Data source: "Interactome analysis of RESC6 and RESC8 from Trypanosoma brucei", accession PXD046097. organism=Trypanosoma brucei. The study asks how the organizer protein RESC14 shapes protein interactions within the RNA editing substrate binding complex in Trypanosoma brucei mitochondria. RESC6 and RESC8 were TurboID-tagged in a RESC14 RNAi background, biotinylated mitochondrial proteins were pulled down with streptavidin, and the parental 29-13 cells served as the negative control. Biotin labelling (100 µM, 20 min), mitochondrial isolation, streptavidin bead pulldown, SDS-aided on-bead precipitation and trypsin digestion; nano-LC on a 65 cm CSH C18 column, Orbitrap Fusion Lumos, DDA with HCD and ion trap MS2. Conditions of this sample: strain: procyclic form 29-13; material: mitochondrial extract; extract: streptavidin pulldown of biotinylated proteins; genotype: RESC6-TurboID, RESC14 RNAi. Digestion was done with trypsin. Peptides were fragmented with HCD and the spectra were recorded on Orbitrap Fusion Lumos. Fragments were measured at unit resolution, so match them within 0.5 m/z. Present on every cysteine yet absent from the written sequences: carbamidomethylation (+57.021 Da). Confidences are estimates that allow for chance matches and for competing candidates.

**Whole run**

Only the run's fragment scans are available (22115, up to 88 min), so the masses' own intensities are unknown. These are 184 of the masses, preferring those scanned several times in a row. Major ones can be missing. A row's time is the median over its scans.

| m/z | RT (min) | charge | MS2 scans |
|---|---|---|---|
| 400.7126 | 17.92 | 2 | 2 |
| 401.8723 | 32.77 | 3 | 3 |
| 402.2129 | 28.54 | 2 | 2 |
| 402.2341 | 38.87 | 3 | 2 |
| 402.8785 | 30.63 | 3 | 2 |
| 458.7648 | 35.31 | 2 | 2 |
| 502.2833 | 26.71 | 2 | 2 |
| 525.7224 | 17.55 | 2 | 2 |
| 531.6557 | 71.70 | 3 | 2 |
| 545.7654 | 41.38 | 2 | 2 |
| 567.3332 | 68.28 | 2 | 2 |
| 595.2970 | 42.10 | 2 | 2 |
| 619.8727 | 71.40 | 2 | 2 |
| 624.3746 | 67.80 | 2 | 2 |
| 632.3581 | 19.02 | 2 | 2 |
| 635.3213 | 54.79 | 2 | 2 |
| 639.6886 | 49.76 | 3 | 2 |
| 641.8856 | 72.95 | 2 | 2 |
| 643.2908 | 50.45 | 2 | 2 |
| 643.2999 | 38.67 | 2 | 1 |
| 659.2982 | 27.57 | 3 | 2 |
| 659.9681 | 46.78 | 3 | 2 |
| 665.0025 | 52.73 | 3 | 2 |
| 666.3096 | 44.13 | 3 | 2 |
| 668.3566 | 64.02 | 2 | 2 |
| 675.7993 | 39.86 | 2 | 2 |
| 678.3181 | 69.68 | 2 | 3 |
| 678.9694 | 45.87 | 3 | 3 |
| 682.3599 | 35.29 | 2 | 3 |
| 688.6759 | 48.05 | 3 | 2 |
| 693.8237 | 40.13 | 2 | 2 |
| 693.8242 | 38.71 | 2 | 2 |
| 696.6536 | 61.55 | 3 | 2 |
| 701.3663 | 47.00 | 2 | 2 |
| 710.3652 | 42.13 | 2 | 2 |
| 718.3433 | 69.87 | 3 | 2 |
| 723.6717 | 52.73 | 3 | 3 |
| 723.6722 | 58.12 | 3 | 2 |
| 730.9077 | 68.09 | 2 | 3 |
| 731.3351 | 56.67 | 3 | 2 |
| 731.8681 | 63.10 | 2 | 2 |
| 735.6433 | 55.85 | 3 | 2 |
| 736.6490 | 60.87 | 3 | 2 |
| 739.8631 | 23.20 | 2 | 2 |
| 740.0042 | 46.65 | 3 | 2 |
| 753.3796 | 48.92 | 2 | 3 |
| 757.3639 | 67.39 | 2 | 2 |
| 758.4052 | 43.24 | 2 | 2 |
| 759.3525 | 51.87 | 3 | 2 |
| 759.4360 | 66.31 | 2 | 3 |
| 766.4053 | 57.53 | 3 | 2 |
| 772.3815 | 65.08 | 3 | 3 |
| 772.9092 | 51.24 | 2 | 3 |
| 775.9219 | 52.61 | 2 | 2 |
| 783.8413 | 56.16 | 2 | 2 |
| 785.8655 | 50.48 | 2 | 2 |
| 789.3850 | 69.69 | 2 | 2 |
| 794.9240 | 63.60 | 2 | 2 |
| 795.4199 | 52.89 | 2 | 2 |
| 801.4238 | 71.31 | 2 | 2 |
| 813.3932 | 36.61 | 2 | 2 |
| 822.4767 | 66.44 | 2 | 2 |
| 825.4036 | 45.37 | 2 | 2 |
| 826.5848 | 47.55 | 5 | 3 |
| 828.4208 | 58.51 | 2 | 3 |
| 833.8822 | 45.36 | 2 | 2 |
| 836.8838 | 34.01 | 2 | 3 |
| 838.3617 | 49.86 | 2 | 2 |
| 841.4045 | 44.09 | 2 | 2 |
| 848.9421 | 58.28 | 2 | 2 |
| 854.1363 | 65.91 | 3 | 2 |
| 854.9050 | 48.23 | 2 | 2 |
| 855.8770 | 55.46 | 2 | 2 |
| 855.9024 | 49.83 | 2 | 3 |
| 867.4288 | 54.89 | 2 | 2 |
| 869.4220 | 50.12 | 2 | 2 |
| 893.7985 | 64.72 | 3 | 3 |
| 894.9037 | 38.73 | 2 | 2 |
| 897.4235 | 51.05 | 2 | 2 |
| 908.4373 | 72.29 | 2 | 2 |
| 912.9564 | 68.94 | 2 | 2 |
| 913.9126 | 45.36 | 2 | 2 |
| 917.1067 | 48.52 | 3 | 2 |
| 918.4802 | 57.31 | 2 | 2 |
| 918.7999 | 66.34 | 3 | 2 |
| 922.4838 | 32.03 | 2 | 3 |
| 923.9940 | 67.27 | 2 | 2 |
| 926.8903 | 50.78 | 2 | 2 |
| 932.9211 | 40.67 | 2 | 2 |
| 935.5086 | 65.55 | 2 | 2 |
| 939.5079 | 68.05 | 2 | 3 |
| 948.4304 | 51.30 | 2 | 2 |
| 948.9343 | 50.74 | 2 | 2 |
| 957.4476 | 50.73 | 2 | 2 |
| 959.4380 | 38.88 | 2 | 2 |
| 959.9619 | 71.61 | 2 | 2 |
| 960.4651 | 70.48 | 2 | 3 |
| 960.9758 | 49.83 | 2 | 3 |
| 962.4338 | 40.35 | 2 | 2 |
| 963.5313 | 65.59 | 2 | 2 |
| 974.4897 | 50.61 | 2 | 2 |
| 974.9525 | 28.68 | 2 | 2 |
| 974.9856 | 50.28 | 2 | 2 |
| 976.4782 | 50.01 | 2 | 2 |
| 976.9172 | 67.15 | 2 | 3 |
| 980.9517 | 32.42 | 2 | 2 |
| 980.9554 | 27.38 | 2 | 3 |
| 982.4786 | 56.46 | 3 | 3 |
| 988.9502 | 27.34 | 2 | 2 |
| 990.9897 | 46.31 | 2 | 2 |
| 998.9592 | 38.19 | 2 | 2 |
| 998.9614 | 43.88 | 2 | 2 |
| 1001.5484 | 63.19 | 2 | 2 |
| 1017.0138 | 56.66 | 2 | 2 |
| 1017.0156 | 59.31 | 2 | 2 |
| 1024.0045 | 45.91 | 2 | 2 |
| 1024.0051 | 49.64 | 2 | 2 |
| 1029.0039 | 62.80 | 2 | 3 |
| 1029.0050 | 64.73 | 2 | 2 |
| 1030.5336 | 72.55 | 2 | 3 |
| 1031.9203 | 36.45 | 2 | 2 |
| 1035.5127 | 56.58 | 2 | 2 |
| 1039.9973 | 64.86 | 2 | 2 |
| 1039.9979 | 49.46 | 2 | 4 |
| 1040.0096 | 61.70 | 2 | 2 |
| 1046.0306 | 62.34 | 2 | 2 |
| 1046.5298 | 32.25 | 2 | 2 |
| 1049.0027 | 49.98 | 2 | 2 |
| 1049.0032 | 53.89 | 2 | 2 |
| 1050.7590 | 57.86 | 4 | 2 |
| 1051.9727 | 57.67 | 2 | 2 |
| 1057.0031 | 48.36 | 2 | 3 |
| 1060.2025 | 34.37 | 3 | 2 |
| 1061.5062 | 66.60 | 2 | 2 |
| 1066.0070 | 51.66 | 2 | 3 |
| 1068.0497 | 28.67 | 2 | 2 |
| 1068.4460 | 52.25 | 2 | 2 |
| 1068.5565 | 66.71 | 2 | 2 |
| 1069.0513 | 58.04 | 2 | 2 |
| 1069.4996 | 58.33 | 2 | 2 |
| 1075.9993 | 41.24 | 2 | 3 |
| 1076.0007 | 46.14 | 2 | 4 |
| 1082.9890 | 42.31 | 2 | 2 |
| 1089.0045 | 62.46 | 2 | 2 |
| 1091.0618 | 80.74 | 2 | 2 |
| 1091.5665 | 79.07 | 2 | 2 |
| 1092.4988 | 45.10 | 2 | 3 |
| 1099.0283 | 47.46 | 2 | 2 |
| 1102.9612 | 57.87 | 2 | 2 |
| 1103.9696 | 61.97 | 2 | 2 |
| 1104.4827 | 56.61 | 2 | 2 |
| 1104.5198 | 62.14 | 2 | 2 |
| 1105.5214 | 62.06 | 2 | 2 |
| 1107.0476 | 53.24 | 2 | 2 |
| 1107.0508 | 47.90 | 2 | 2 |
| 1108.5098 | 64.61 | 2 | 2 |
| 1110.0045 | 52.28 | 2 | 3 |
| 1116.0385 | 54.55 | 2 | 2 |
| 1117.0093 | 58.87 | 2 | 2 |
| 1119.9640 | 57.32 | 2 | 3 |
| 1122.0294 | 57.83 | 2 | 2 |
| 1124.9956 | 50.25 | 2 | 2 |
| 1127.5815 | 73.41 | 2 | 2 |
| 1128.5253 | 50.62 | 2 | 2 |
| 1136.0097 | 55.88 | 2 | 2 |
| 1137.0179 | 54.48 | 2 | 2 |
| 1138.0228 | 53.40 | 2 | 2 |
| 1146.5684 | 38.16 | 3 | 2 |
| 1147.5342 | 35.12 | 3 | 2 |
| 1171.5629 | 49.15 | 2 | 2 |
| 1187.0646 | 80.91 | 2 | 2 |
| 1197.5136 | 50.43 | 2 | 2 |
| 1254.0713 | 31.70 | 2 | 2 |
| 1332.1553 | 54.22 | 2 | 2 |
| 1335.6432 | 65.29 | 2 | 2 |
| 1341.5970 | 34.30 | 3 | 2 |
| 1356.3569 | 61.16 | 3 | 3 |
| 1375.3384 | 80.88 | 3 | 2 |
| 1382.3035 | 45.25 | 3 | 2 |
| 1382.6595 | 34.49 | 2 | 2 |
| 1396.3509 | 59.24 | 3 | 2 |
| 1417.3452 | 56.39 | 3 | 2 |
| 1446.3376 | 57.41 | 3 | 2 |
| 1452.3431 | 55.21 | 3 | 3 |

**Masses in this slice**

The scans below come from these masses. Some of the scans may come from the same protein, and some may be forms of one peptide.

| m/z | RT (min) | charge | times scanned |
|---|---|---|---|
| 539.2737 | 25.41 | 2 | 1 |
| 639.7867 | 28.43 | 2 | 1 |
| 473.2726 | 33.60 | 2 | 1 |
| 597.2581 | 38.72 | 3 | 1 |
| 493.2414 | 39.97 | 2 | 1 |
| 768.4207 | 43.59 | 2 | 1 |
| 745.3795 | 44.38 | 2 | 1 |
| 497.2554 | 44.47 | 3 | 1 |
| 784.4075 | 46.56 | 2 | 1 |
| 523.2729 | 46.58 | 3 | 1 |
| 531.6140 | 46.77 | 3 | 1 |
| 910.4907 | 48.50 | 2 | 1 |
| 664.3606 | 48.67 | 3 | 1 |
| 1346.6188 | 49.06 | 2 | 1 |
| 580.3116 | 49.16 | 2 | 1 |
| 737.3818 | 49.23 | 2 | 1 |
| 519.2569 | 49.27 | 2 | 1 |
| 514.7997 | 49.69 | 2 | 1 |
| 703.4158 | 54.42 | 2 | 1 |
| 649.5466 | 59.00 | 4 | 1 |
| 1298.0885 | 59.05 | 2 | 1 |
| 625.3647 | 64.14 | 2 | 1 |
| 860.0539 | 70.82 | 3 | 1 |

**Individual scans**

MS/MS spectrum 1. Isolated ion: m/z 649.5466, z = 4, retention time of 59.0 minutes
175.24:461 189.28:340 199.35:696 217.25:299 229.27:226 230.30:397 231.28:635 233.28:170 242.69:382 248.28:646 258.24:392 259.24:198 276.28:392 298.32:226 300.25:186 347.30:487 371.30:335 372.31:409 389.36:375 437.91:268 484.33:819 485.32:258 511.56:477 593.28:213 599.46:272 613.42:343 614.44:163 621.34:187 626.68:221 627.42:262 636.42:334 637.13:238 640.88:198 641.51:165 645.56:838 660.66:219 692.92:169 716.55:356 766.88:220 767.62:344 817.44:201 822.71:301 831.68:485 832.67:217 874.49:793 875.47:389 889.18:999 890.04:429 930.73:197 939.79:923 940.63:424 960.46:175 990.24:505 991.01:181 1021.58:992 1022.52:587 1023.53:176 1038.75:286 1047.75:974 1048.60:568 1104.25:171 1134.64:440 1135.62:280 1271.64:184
Fragment assignments: 175.24 -> y1, 347.30 -> y3, 484.33 -> y4, 242.69 -> y4^2, 613.42 -> y5, 817.44 -> y7, 874.49 -> y8, 437.91 -> y8^2, 1021.58 -> y9, 1134.64 -> y10, 1271.64 -> y11, 636.42 -> y11^2, 716.55 -> y12^2, 766.88 -> y13^2, 831.68 -> y14^2, 889.18 -> y15^2, 593.28 -> y15^3, 939.79 -> y16^2, 626.68 -> y16^3, 990.24 -> y17^2, 660.66 -> y17^3, 1047.75 -> y18^2, 1104.25 -> y19^2, 276.28 -> b2, 389.36 -> b3, 930.73 -> y16-18^2, 1038.75 -> y18-18^2, 258.24 -> b2-18, 371.30 -> b3-18, 372.31 -> b3-17, 599.46 -> b5-18, 248.28 -> a2, 485.32 -> y4 iso1, 614.44 -> y5 iso1, 875.47 -> y8 iso1, 1022.52 -> y9 iso1, 1135.62 -> y10 iso1
Ranked matches:
- QFLIDTTDETCHLFGGFEHGDR (99%)

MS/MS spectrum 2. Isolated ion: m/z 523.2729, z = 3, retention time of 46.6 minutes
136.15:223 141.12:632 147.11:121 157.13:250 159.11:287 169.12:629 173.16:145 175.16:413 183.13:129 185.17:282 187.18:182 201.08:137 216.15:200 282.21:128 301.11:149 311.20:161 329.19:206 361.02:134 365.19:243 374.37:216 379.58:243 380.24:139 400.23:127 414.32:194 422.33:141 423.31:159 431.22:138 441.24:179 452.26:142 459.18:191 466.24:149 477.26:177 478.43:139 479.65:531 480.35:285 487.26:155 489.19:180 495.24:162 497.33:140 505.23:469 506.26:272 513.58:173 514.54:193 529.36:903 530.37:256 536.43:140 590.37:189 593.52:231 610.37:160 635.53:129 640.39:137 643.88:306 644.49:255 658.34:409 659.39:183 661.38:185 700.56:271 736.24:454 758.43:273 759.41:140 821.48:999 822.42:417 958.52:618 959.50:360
Fragment assignments: 175.16 -> y1, 529.36 -> y4, 658.34 -> y5, 821.48 -> y6, 958.52 -> y7, 479.65 -> y7^2, 536.43 -> y8^2, 593.52 -> y9^2, 643.88 -> y10^2, 700.56 -> y11^2, 736.24 -> y12^2, 169.12 -> b2, 282.21 -> b3, 497.33 -> b5, 610.37 -> b6, 374.37 -> b7^2, 157.13 -> y1-18, 414.32 -> y3-18, 640.39 -> y5-18, 141.12 -> a2, 136.15 -> Imm-Y, 159.11 -> Imm-W, 530.37 -> y4 iso1, 659.39 -> y5 iso1, 822.42 -> y6 iso1, 959.50 -> y7 iso1
Ranked matches:
- PAITNLHYEPAWR (99%)

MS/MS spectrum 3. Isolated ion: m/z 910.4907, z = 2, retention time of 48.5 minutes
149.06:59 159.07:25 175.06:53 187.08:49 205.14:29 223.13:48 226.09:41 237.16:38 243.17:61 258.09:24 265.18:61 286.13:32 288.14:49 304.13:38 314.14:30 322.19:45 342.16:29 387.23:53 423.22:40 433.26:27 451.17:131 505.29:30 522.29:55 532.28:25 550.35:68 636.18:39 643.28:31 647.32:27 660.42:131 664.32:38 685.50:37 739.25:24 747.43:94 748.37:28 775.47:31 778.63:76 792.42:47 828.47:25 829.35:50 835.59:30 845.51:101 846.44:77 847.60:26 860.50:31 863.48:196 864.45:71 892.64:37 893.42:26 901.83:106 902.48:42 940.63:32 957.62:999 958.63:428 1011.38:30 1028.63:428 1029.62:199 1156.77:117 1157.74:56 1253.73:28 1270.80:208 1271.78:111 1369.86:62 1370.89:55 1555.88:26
Fragment assignments: 175.06 -> y1, 660.42 -> y5, 747.43 -> y6, 860.50 -> y7, 957.62 -> y8, 1028.63 -> y9, 1156.77 -> y10, 1270.80 -> y11, 1369.86 -> y12, 685.50 -> y12^2, 1555.88 -> y14, 778.63 -> y14^2, 265.18 -> b2, 451.17 -> b4, 550.35 -> b5, 664.32 -> b6, 792.42 -> b7, 863.48 -> b8, 940.63 -> y8-17, 1253.73 -> y11-17, 304.13 -> b3-18, 532.28 -> b5-18, 647.32 -> b6-17, 775.47 -> b7-17, 845.51 -> b8-18, 237.16 -> a2, 423.22 -> a4, 522.29 -> a5, 901.83 -> prec-18^2, 748.37 -> y6 iso1, 864.45 -> b8 iso1, 958.63 -> y8 iso1, 1029.62 -> y9 iso1, 1157.74 -> y10 iso1, 1271.78 -> y11 iso1
Ranked matches:
- YTGEVNKAPLSPLQFR (99%)

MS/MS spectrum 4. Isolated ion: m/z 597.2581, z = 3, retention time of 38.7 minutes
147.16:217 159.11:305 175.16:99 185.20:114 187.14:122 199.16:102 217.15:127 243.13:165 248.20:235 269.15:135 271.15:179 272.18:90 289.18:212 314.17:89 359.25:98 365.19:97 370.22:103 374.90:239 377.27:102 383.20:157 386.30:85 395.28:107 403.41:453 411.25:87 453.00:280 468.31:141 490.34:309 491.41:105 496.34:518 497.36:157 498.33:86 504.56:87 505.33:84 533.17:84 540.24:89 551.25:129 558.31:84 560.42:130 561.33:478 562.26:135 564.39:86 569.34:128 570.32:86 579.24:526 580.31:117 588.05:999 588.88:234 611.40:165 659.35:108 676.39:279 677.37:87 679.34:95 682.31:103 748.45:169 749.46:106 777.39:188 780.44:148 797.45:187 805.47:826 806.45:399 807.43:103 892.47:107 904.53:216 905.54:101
Fragment assignments: 175.16 -> y1, 289.18 -> y2, 403.41 -> y3, 490.34 -> y4, 561.33 -> y5, 676.39 -> y6, 777.39 -> y7, 892.47 -> y8, 269.15 -> b2, 383.20 -> b3, 496.34 -> b4, 682.31 -> b5, 797.45 -> b6, 386.30 -> y3-17, 659.35 -> y6-17, 365.19 -> b3-18, 780.44 -> b6-17, 468.31 -> a4, 159.11 -> Imm-W, 491.41 -> y4 iso1, 562.26 -> y5 iso1, 677.37 -> y6 iso1
Ranked matches:
- HMNLWDTDTDASNNR (99%)

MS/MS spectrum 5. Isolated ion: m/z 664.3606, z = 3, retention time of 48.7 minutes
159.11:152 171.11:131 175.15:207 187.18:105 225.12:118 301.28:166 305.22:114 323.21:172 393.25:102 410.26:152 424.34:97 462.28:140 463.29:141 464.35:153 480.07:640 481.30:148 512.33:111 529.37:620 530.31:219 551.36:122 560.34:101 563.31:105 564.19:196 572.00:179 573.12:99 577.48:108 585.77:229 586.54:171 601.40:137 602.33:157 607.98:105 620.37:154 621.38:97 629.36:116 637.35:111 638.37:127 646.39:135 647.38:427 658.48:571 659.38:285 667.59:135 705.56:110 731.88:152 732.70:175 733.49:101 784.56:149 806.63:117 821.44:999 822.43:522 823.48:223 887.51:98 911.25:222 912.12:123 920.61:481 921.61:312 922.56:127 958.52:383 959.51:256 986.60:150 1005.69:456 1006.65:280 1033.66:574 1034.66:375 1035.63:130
Against scan 2, this peptide measures about 423.26 Da heavier. Recurring here: that scan's y1, y4, y6, y7 and y7^2. Shifted by that mass: scan 2's b3 to 705.56 (b7 here), b5 to 920.61 (b9 here), b6 to 1033.66 (b10 here).
Fragment assignments: 175.15 -> y1, 529.37 -> y4, 821.44 -> y6, 958.52 -> y7, 480.07 -> y7^2, 784.56 -> y13^2, 911.25 -> y15^2, 171.11 -> b2, 424.34 -> b4, 705.56 -> b7, 806.63 -> b8, 920.61 -> b9, 1033.66 -> b10, 667.59 -> b12^2, 731.88 -> b13^2, 512.33 -> y4-17, 159.11 -> Imm-W, 530.31 -> y4 iso1, 822.43 -> y6 iso1, 921.61 -> b9 iso1, 959.51 -> y7 iso1, 1034.66 -> b10 iso1
Ranked matches:
- GIPRPAITNLHYEPAWR (99%)

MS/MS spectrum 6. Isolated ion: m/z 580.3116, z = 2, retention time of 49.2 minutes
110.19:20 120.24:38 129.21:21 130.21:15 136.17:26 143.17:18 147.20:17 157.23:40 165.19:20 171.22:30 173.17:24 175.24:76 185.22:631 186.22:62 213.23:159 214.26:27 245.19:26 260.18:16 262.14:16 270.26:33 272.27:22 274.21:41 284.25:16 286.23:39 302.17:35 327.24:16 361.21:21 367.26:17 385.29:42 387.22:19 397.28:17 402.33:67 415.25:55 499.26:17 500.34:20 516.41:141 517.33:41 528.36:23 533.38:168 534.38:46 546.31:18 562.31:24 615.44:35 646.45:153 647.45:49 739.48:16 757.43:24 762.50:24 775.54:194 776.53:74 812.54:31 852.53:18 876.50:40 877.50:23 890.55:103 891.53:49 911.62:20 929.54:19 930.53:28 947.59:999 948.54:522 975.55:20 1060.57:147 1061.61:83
Fragment assignments: 175.24 -> y1, 274.21 -> y2, 402.33 -> y3, 533.38 -> y4, 646.45 -> y5, 775.54 -> y6, 890.55 -> y7, 947.59 -> y8, 1060.57 -> y9, 213.23 -> b2, 270.26 -> b3, 157.23 -> y1-18, 516.41 -> y4-17, 757.43 -> y6-18, 929.54 -> y8-18, 930.53 -> y8-17, 367.26 -> b4-18, 185.22 -> a2, 517.33 -> y4-17 iso1, 534.38 -> y4 iso1, 647.45 -> y5 iso1, 776.53 -> y6 iso1, 891.53 -> y7 iso1, 948.54 -> y8 iso1, 1061.61 -> y9 iso1
Ranked matches:
- VLGDELMQVR (99%)

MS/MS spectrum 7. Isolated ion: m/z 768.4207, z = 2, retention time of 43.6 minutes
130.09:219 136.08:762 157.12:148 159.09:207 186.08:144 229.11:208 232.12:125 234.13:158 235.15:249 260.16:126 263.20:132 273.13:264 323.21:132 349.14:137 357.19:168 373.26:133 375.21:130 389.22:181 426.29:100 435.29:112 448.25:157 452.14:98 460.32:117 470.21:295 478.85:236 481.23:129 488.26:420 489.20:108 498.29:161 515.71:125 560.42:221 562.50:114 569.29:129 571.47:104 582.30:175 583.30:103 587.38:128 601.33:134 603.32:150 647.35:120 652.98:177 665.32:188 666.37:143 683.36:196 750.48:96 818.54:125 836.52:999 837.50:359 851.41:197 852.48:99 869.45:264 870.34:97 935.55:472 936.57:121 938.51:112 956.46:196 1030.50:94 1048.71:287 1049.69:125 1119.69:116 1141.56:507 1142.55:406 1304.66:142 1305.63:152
Fragment assignments: 234.13 -> y2, 349.14 -> y3, 448.25 -> y4, 836.52 -> y7, 935.55 -> y8, 1048.71 -> y9, 1119.69 -> y10, 560.42 -> y10^2, 229.11 -> b2, 488.26 -> b5, 601.33 -> b6, 130.09 -> y1-17, 470.21 -> b5-18, 389.22 -> a4, 460.32 -> a5, 136.08 -> Imm-Y, 489.20 -> b5 iso1, 837.50 -> y7 iso1, 936.57 -> y8 iso1, 1049.69 -> y9 iso1
Ranked matches:
- LDTSAIVPYKVDSK (99%)

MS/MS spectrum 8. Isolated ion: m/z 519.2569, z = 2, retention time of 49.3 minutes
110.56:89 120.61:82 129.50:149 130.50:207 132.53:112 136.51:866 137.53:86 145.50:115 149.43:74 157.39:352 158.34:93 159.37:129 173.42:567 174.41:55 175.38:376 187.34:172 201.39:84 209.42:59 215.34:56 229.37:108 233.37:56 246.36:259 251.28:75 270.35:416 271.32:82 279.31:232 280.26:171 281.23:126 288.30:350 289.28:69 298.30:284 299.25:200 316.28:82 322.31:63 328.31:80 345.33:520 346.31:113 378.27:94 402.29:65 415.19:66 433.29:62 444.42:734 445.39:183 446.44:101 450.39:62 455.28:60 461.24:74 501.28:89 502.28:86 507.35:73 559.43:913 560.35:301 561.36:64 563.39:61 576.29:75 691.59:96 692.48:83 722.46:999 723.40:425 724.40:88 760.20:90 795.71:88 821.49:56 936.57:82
Fragment assignments: 175.38 -> y1, 246.36 -> y2, 345.33 -> y3, 444.42 -> y4, 559.43 -> y5, 722.46 -> y6, 316.28 -> b2, 328.31 -> y3-17, 298.30 -> b2-18, 461.24 -> b3-18, 576.29 -> b4-18, 288.30 -> a2, 445.39 -> y4 iso1, 560.35 -> y5 iso1, 723.40 -> y6 iso1
Ranked matches:
- EWYDVVAR (99%)

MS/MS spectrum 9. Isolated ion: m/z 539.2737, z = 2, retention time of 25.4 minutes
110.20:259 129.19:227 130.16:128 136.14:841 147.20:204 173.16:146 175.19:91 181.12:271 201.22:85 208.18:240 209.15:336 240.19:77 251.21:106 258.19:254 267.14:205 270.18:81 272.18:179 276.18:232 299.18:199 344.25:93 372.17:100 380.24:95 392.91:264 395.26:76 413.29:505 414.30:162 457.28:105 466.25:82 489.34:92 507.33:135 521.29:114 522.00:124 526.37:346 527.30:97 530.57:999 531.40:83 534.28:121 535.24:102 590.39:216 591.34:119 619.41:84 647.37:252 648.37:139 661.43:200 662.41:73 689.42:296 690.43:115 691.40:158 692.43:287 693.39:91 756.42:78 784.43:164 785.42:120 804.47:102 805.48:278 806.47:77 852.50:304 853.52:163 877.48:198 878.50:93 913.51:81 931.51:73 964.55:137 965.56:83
Fragment assignments: 147.20 -> y1, 276.18 -> y2, 413.29 -> y3, 526.37 -> y4, 689.42 -> y5, 852.50 -> y6, 129.19 -> y1-18, 258.19 -> y2-18, 395.26 -> y3-18, 208.18 -> b2-18, 209.15 -> b2-17, 372.17 -> b3-17, 534.28 -> b4-18, 647.37 -> b5-18, 784.43 -> b6-18, 913.51 -> b7-18, 530.57 -> prec-18^2, 110.20 -> Imm-H, 136.14 -> Imm-Y, 414.30 -> y3 iso1, 527.30 -> y4 iso1, 690.43 -> y5 iso1, 853.52 -> y6 iso1
Ranked matches:
- QPYYIHEK (99%)

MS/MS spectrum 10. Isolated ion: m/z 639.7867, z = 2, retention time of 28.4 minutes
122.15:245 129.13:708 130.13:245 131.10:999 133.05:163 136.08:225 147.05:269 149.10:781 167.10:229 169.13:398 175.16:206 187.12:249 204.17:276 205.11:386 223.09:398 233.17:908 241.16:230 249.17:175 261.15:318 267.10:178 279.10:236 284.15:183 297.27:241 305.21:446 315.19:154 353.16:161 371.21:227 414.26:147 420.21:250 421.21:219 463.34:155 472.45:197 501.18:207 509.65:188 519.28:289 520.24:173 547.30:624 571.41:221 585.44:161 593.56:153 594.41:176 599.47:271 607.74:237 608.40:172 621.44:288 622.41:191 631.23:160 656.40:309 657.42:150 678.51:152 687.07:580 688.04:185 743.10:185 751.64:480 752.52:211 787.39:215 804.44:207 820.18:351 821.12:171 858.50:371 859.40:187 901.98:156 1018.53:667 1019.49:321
Fragment assignments: 147.05 -> y1, 204.17 -> y2, 305.21 -> y3, 420.21 -> y4, 519.28 -> y5, 656.40 -> y6, 787.39 -> y7, 858.50 -> y8, 1018.53 -> y9, 261.15 -> b2, 421.21 -> b3, 129.13 -> y1-18, 187.12 -> y2-17, 233.17 -> a2, 657.42 -> y6 iso1, 1019.49 -> y9 iso1
Ranked matches:
- M[Oxidation]LCAMHVDTGK (99%)

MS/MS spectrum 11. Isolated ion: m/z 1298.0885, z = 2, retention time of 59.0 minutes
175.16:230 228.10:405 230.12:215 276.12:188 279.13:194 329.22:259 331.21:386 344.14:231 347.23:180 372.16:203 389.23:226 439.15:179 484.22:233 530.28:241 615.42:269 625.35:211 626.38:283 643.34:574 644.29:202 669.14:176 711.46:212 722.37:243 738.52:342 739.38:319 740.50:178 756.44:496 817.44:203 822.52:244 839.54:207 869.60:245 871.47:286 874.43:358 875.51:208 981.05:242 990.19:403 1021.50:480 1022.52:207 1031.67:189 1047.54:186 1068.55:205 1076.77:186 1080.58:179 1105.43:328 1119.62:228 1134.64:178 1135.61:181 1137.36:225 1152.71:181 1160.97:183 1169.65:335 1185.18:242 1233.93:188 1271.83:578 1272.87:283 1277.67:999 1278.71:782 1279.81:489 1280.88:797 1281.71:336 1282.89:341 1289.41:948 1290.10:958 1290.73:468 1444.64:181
Same neutral mass as scan 1, at another charge and at about the same time. Recurring here: that scan's y3, y4, y7, y8, y9, y10, y11 and y17^2.
Fragment assignments: 175.16 -> y1, 347.23 -> y3, 484.22 -> y4, 817.44 -> y7, 874.43 -> y8, 1021.50 -> y9, 1134.64 -> y10, 1271.83 -> y11, 990.19 -> y17^2, 276.12 -> b2, 389.23 -> b3, 329.22 -> y3-18, 372.16 -> b3-17, 1444.64 -> b12-17, 1047.54 -> y18^2 or b18-18^2, 1289.41 -> prec-18^2, 875.51 -> y8 iso1, 1022.52 -> y9 iso1, 1272.87 -> y11 iso1
Ranked matches:
- QFLIDTTDETCHLFGGFEHGDR (99%)

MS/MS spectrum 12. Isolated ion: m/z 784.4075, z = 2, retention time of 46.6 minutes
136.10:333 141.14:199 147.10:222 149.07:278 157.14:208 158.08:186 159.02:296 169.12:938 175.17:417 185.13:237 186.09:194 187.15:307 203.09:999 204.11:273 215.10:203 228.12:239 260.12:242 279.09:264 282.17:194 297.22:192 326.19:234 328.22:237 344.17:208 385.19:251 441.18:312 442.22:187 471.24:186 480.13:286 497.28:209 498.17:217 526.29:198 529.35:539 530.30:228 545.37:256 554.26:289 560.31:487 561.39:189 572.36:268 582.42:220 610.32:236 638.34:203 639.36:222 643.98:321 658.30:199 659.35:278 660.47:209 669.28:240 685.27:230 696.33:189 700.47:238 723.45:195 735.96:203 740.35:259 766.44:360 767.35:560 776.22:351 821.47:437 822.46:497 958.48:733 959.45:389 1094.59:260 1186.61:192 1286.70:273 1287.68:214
Same neutral mass as scan 2, at another charge and at about the same time. The peaks in common include scan 2's y1, y4, y5, y6, y7, y10^2, y11^2 and y12^2.
Fragment assignments: 175.17 -> y1, 529.35 -> y4, 658.30 -> y5, 821.47 -> y6, 958.48 -> y7, 1286.70 -> y10, 643.98 -> y10^2, 700.47 -> y11^2, 735.96 -> y12^2, 169.12 -> b2, 282.17 -> b3, 497.28 -> b5, 610.32 -> b6, 157.14 -> y1-18, 141.14 -> a2, 582.42 -> a6, 136.10 -> Imm-Y, 159.02 -> Imm-W, 530.30 -> y4 iso1, 959.45 -> y7 iso1, 1287.68 -> y10 iso1
Ranked matches:
- PAITNLHYEPAWR (99%)

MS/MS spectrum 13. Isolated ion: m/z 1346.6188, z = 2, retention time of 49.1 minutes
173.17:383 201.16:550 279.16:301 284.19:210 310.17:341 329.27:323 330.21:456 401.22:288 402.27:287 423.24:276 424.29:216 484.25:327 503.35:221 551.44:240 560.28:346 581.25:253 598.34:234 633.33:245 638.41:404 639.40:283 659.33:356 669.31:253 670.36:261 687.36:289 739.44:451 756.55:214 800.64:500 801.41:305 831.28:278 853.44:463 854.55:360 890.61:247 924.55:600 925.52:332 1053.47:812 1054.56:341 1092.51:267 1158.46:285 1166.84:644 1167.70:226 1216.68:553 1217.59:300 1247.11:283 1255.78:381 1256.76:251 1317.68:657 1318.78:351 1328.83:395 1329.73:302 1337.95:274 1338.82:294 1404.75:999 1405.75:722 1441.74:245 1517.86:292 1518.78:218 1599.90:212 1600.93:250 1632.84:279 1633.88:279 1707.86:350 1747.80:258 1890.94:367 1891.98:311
Fragment assignments: 310.17 -> y2, 423.24 -> y3, 551.44 -> y4, 638.41 -> y5, 739.44 -> y6, 853.44 -> y7, 924.55 -> y8, 1053.47 -> y9, 1216.68 -> y10, 1317.68 -> y11, 1404.75 -> y12, 1517.86 -> y13, 1632.84 -> y14, 1890.94 -> y17, 201.16 -> b2, 330.21 -> b3, 401.22 -> b4, 687.36 -> b7, 484.25 -> b5-18, 598.34 -> b6-18, 669.31 -> b7-18, 670.36 -> b7-17, 1158.46 -> b12-17, 173.17 -> a2, 659.33 -> a7, 831.28 -> a9, 1337.95 -> prec-18^2, 925.52 -> y8 iso1, 1054.56 -> y9 iso1, 1217.59 -> y10 iso1, 1318.78 -> y11 iso1, 1405.75 -> y12 iso1, 1518.78 -> y13 iso1, 1633.88 -> y14 iso1, 1891.98 -> y17 iso1
Ranked matches:
- SLEATNADGSNDLSTYEANTSQLYK (99%)

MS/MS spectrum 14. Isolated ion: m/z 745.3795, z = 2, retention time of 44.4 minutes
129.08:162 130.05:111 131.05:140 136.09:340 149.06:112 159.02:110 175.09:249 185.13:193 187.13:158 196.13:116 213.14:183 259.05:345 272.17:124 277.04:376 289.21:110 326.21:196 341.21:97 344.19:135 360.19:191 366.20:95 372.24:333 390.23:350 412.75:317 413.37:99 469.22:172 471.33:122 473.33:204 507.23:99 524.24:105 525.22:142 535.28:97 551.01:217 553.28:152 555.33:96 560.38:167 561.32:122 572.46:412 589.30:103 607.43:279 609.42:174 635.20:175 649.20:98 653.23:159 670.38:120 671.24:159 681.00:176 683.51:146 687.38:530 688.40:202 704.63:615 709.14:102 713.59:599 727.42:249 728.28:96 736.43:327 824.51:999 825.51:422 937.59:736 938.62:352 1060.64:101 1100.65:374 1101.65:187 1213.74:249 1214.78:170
Fragment assignments: 175.09 -> y1, 289.21 -> y2, 360.19 -> y3, 473.33 -> y4, 572.46 -> y5, 687.38 -> y6, 344.19 -> y6^2, 824.51 -> y7, 412.75 -> y7^2, 937.59 -> y8, 469.22 -> y8^2, 1100.65 -> y9, 551.01 -> y9^2, 1213.74 -> y10, 607.43 -> y10^2, 681.00 -> y11^2, 277.04 -> b2, 390.23 -> b3, 553.28 -> b4, 272.17 -> y2-17, 555.33 -> y5-17, 670.38 -> y6-17, 259.05 -> b2-18, 372.24 -> b3-18, 535.28 -> b4-18, 525.22 -> a4, 736.43 -> prec-18^2, 136.09 -> Imm-Y, 688.40 -> y6 iso1, 825.51 -> y7 iso1, 938.62 -> y8 iso1, 1101.65 -> y9 iso1, 1214.78 -> y10 iso1
Ranked matches:
- EM[Oxidation]LYLHDVIANR (99%)

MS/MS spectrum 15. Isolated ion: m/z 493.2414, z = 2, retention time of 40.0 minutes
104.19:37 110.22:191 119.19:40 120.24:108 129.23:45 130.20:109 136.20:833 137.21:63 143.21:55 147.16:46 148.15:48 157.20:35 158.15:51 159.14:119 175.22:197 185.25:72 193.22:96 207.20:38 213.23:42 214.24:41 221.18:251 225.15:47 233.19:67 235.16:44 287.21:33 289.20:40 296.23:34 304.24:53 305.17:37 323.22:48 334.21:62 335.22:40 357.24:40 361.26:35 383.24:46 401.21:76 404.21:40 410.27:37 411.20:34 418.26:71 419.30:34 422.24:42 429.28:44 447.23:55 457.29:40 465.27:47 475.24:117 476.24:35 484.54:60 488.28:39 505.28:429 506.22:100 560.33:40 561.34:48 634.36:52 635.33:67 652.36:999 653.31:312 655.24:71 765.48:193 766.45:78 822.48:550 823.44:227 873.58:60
Fragment assignments: 175.22 -> y1, 304.24 -> y2, 418.26 -> y3, 505.28 -> y4, 652.36 -> y5, 765.48 -> y6, 822.48 -> y7, 221.18 -> b2, 334.21 -> b3, 157.20 -> y1-18, 158.15 -> y1-17, 287.21 -> y2-17, 401.21 -> y3-17, 488.28 -> y4-17, 634.36 -> y5-18, 635.33 -> y5-17, 193.22 -> a2, 120.24 -> Imm-F, 506.22 -> y4 iso1, 653.31 -> y5 iso1, 766.45 -> y6 iso1, 823.44 -> y7 iso1
Ranked matches:
- YGIFSNER (99%)

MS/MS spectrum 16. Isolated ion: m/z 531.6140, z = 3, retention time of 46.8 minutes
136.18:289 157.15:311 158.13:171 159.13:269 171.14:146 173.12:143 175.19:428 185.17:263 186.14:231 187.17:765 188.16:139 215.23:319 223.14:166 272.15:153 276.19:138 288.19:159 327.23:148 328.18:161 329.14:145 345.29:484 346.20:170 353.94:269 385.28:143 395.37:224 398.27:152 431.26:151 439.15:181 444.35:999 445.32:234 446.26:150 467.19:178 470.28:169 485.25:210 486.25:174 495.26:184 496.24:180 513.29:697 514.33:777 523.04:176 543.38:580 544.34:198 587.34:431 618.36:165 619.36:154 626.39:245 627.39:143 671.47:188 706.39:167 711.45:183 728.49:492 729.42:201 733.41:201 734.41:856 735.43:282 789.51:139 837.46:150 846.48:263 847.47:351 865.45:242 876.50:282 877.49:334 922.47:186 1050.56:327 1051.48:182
Fragment assignments: 175.19 -> y1, 288.19 -> y2, 345.29 -> y3, 444.35 -> y4, 543.38 -> y5, 671.47 -> y6, 728.49 -> y7, 173.12 -> b2, 587.34 -> b5, 734.41 -> b6, 865.45 -> b7, 922.47 -> b8, 1050.56 -> b9, 157.15 -> y1-18, 327.23 -> y3-18, 847.47 -> b7-18, 706.39 -> a6, 445.32 -> y4 iso1, 544.34 -> y5 iso1, 729.42 -> y7 iso1, 735.43 -> b6 iso1, 1051.48 -> b9 iso1
Ranked matches:
- TAREEFMGQVVGIR (99%)

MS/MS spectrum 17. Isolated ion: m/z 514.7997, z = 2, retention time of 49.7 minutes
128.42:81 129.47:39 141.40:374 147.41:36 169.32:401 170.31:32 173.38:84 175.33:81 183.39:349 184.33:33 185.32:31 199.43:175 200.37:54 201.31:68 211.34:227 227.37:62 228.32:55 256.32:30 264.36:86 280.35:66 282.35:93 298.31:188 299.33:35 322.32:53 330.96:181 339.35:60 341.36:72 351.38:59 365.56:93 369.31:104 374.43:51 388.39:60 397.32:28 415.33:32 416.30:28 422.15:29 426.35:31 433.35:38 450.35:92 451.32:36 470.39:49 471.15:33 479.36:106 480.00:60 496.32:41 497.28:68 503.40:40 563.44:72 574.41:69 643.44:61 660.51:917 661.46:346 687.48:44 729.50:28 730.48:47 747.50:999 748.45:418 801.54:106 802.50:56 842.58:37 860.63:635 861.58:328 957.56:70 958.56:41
Relative to scan 3, this peptide measures about 791.38 Da lighter. Recurring here: scan 3's y1, y5, y6 and y7.
Fragment assignments: 175.33 -> y1, 322.32 -> y2, 450.35 -> y3, 563.44 -> y4, 660.51 -> y5, 330.96 -> y5^2, 747.50 -> y6, 374.43 -> y6^2, 860.63 -> y7, 479.36 -> y8^2, 169.32 -> b2, 282.35 -> b3, 369.31 -> b4, 433.35 -> y3-17, 643.44 -> y5-17, 729.50 -> y6-18, 730.48 -> y6-17, 365.56 -> y6-18^2, 842.58 -> y7-18, 264.36 -> b3-18, 351.38 -> b4-18, 141.40 -> a2, 341.36 -> a4, 451.32 -> y3 iso1, 661.46 -> y5 iso1, 748.45 -> y6 iso1, 861.58 -> y7 iso1
Ranked matches:
- APLSPLQFR (99%)

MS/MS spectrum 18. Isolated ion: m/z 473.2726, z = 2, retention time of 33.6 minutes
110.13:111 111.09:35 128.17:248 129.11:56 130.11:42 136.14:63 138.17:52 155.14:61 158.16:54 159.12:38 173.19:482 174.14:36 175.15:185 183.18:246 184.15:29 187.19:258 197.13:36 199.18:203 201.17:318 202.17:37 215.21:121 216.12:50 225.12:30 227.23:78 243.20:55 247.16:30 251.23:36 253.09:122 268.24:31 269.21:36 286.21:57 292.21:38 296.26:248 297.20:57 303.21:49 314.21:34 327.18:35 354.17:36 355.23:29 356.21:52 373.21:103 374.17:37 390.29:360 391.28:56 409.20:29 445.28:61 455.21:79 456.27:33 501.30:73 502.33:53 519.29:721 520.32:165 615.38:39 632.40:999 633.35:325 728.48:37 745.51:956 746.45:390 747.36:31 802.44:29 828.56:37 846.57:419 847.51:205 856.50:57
Fragment assignments: 175.15 -> y1, 303.21 -> y2, 390.29 -> y3, 519.29 -> y4, 632.40 -> y5, 745.51 -> y6, 846.57 -> y7, 201.17 -> b2, 314.21 -> b3, 158.16 -> y1-17, 501.30 -> y4-18, 728.48 -> y6-17, 828.56 -> y7-18, 183.18 -> b2-18, 296.26 -> b3-18, 173.19 -> a2, 373.21 -> y3-17 or y6^2, 391.28 -> y3 iso1, 520.32 -> y4 iso1, 633.35 -> y5 iso1, 746.45 -> y6 iso1, 847.51 -> y7 iso1
Ranked matches:
- VTLLESQR (99%)

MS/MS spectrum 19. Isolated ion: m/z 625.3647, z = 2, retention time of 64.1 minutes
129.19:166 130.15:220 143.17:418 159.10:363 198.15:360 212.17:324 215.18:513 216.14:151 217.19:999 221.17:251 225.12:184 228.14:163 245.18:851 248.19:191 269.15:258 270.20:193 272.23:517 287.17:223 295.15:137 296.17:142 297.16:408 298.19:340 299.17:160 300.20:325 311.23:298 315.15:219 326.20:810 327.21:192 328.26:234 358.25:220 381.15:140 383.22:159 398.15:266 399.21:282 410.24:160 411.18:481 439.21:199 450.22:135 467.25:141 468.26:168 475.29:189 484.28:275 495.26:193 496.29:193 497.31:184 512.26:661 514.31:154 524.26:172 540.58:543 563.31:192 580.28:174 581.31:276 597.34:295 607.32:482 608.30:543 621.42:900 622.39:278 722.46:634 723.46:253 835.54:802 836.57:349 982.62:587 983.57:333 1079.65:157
Fragment assignments: 248.19 -> y2, 411.18 -> y3, 524.26 -> y4, 621.42 -> y5, 311.23 -> y5^2, 722.46 -> y6, 835.54 -> y7, 982.62 -> y8, 1079.65 -> y9, 540.58 -> y9^2, 129.19 -> y1-18, 130.15 -> y1-17, 143.17 -> a2, 622.39 -> y5 iso1, 723.46 -> y6 iso1, 836.57 -> y7 iso1, 983.57 -> y8 iso1
Ranked matches:
- GLPFITPLYTK (99%)

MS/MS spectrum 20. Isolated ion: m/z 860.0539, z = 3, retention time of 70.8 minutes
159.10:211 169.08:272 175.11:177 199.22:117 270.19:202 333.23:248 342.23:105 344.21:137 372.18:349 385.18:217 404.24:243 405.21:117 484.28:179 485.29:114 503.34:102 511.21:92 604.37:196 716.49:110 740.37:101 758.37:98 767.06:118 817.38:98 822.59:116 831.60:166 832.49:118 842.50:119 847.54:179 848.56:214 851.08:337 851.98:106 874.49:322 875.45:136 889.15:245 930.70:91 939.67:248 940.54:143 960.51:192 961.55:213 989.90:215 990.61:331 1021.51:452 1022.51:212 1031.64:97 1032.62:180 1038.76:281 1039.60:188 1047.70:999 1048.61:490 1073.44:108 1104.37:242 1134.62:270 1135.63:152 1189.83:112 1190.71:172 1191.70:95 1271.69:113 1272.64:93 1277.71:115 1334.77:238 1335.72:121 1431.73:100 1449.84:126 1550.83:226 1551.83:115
Against scan 1, the neutral mass is about 17.02 Da lighter. Recurring here: scan 1's y12^2, y13^2, y14^2, y15^2, y16^2, y17^2, y18^2 and y19^2. Moved by the same mass: scan 1's b3 to 372.18.
Fragment assignments: 175.11 -> y1, 484.28 -> y4, 817.38 -> y7, 874.49 -> y8, 1021.51 -> y9, 1134.62 -> y10, 1271.69 -> y11, 1431.73 -> y12, 716.49 -> y12^2, 767.06 -> y13^2, 831.60 -> y14^2, 889.15 -> y15^2, 939.67 -> y16^2, 989.90 -> y17^2, 1047.70 -> y18^2, 1104.37 -> y19^2, 372.18 -> b3, 822.59 -> y14-18^2, 344.21 -> a3, 875.45 -> y8 iso1, 1022.51 -> y9 iso1, 1135.63 -> y10 iso1, 1272.64 -> y11 iso1
Ranked matches:
- [Gln->pyro-Glu]-QFLIDTTDETCHLFGGFEHGDR (99%)

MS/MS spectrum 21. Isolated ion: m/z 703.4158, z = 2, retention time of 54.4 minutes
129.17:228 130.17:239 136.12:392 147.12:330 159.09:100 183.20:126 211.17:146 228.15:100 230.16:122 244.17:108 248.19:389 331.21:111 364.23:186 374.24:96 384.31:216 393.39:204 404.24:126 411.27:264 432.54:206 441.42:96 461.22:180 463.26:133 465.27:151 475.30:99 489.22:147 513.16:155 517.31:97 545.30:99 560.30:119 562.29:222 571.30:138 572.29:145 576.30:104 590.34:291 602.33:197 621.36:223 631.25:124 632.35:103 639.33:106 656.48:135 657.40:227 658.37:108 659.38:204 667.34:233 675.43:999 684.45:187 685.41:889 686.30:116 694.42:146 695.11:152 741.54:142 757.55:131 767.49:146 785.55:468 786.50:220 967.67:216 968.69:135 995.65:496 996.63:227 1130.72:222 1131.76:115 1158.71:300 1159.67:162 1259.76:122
Relative to scan 19, the neutral mass is about 156.10 Da heavier. The peaks in common include that scan's y2, y3 and y5.
Fragment assignments: 147.12 -> y1, 248.19 -> y2, 411.27 -> y3, 621.36 -> y5, 571.30 -> b5, 684.45 -> b6, 785.55 -> b7, 995.65 -> b9, 1158.71 -> b10, 1259.76 -> b11, 130.17 -> y1-17, 230.16 -> y2-18, 667.34 -> b6-17, 767.49 -> b7-18, 656.48 -> a6, 757.55 -> a7, 967.67 -> a9, 1130.72 -> a10, 129.17 -> a1 or y1-18, 694.42 -> prec-18^2, 136.12 -> Imm-Y, 786.50 -> b7 iso1, 996.63 -> b9 iso1, 1159.67 -> b10 iso1
Ranked matches:
- RGLPFITPLYTK (99%)

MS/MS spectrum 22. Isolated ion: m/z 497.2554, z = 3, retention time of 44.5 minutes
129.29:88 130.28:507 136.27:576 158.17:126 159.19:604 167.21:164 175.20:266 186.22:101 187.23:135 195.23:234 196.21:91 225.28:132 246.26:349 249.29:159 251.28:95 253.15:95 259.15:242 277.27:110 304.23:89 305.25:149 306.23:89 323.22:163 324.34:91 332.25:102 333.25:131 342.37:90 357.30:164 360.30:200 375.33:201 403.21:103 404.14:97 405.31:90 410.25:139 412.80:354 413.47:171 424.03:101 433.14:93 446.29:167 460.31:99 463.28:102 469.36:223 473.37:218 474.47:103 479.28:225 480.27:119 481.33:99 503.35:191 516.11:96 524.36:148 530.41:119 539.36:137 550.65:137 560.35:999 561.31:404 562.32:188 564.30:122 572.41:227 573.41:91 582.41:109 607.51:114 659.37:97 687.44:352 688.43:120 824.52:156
Same neutral mass as scan 14, in a different charge state and at about the same time. Shared peaks include scan 14's y3, y4, y5, y6, y7, y7^2, y8^2 and y10^2.
Fragment assignments: 175.20 -> y1, 360.30 -> y3, 473.37 -> y4, 572.41 -> y5, 687.44 -> y6, 824.52 -> y7, 412.80 -> y7^2, 469.36 -> y8^2, 607.51 -> y10^2, 158.17 -> y1-17, 259.15 -> b2-18, 136.27 -> Imm-Y, 573.41 -> y5 iso1, 688.43 -> y6 iso1
Ranked matches:
- EM[Oxidation]LYLHDVIANR (99%)

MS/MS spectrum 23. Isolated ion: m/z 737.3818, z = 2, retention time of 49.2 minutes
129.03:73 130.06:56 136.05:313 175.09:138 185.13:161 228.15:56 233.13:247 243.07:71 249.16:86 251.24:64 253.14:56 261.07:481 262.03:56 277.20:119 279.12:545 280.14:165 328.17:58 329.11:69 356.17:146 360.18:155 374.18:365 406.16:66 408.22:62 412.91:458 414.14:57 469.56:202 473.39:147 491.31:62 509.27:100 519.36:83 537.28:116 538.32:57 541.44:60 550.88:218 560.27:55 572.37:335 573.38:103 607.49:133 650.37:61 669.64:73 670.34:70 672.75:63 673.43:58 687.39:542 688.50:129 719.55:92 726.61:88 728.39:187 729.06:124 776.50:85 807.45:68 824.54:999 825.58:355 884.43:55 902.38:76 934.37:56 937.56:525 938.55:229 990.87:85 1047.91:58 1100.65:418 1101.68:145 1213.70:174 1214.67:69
Relative to scan 22, this peptide measures about 16.00 Da lighter. The peaks in common include that scan's y3, y4, y5, y6, y7, y7^2, y8^2 and y10^2.
Fragment assignments: 175.09 -> y1, 360.18 -> y3, 473.39 -> y4, 572.37 -> y5, 687.39 -> y6, 824.54 -> y7, 412.91 -> y7^2, 937.56 -> y8, 469.56 -> y8^2, 1100.65 -> y9, 550.88 -> y9^2, 1213.70 -> y10, 607.49 -> y10^2, 261.07 -> b2, 374.18 -> b3, 537.28 -> b4, 650.37 -> b5, 902.38 -> b7, 670.34 -> y6-17, 807.45 -> y7-17, 243.07 -> b2-18, 356.17 -> b3-18, 519.36 -> b4-18, 884.43 -> b7-18, 233.13 -> a2, 509.27 -> a4, 728.39 -> prec-18^2, 136.05 -> Imm-Y, 573.38 -> y5 iso1, 688.50 -> y6 iso1, 825.58 -> y7 iso1, 938.55 -> y8 iso1, 1101.68 -> y9 iso1, 1214.67 -> y10 iso1
Ranked matches:
- EMLYLHDVIANR (99%)

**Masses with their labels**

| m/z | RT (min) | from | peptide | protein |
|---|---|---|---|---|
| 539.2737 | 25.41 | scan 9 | QPYYIHEK | Tb08.5H5.480 |
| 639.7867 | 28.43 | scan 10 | M[Oxidation]LCAMHVDTGK | Tb08.5H5.480 |
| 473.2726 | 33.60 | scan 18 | VTLLESQR | Tb08.5H5.480 |
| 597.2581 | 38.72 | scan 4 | HMNLWDTDTDASNNR | Tb08.5H5.480 |
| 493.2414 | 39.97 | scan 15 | YGIFSNER | Tb08.5H5.480 |
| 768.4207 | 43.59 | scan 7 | LDTSAIVPYKVDSK | Tb08.5H5.480 |
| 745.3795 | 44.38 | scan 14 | EM[Oxidation]LYLHDVIANR | Tb08.5H5.480 |
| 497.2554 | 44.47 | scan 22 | EM[Oxidation]LYLHDVIANR | Tb08.5H5.480 |
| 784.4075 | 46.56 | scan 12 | PAITNLHYEPAWR | Tb08.5H5.480 |
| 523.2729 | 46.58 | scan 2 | PAITNLHYEPAWR | Tb08.5H5.480 |
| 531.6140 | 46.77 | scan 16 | TAREEFMGQVVGIR | Tb08.5H5.480 |
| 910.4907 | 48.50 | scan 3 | YTGEVNKAPLSPLQFR | Tb08.5H5.480 |
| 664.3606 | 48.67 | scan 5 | GIPRPAITNLHYEPAWR | Tb08.5H5.480 |
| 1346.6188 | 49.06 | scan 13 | SLEATNADGSNDLSTYEANTSQLYK | Tb08.5H5.480 |
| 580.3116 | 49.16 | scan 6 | VLGDELMQVR | Tb08.5H5.480 |
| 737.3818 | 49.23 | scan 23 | EMLYLHDVIANR | Tb08.5H5.480 |
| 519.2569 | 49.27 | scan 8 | EWYDVVAR | Tb08.5H5.480 |
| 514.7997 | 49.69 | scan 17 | APLSPLQFR | Tb08.5H5.480 |
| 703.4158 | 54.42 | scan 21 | RGLPFITPLYTK | Tb08.5H5.480 |
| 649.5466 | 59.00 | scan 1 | QFLIDTTDETCHLFGGFEHGDR | Tb08.5H5.480 |
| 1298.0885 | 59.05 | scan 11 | QFLIDTTDETCHLFGGFEHGDR | Tb08.5H5.480 |
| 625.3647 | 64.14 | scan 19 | GLPFITPLYTK | Tb08.5H5.480 |
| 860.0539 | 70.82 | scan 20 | [Gln->pyro-Glu]-QFLIDTTDETCHLFGGFEHGDR | Tb08.5H5.480 |

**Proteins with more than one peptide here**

- Scans 1, 2, 3, 4, 5, 6, 7, 8, 9, 10, 11, 12, 13, 14, 15, 16, 17, 18, 19, 20, 21, 22 and 23: 18 peptides of Uncharacterized protein (Tb08.5H5.480, Q57UJ2). These scans cover residues 54-61, 63-70, 77-103, 124-165, 189-198, 329-336, 431-446, 473-486, 521-532, 626-647, 695-705 and 740-761 of its 1788 residues.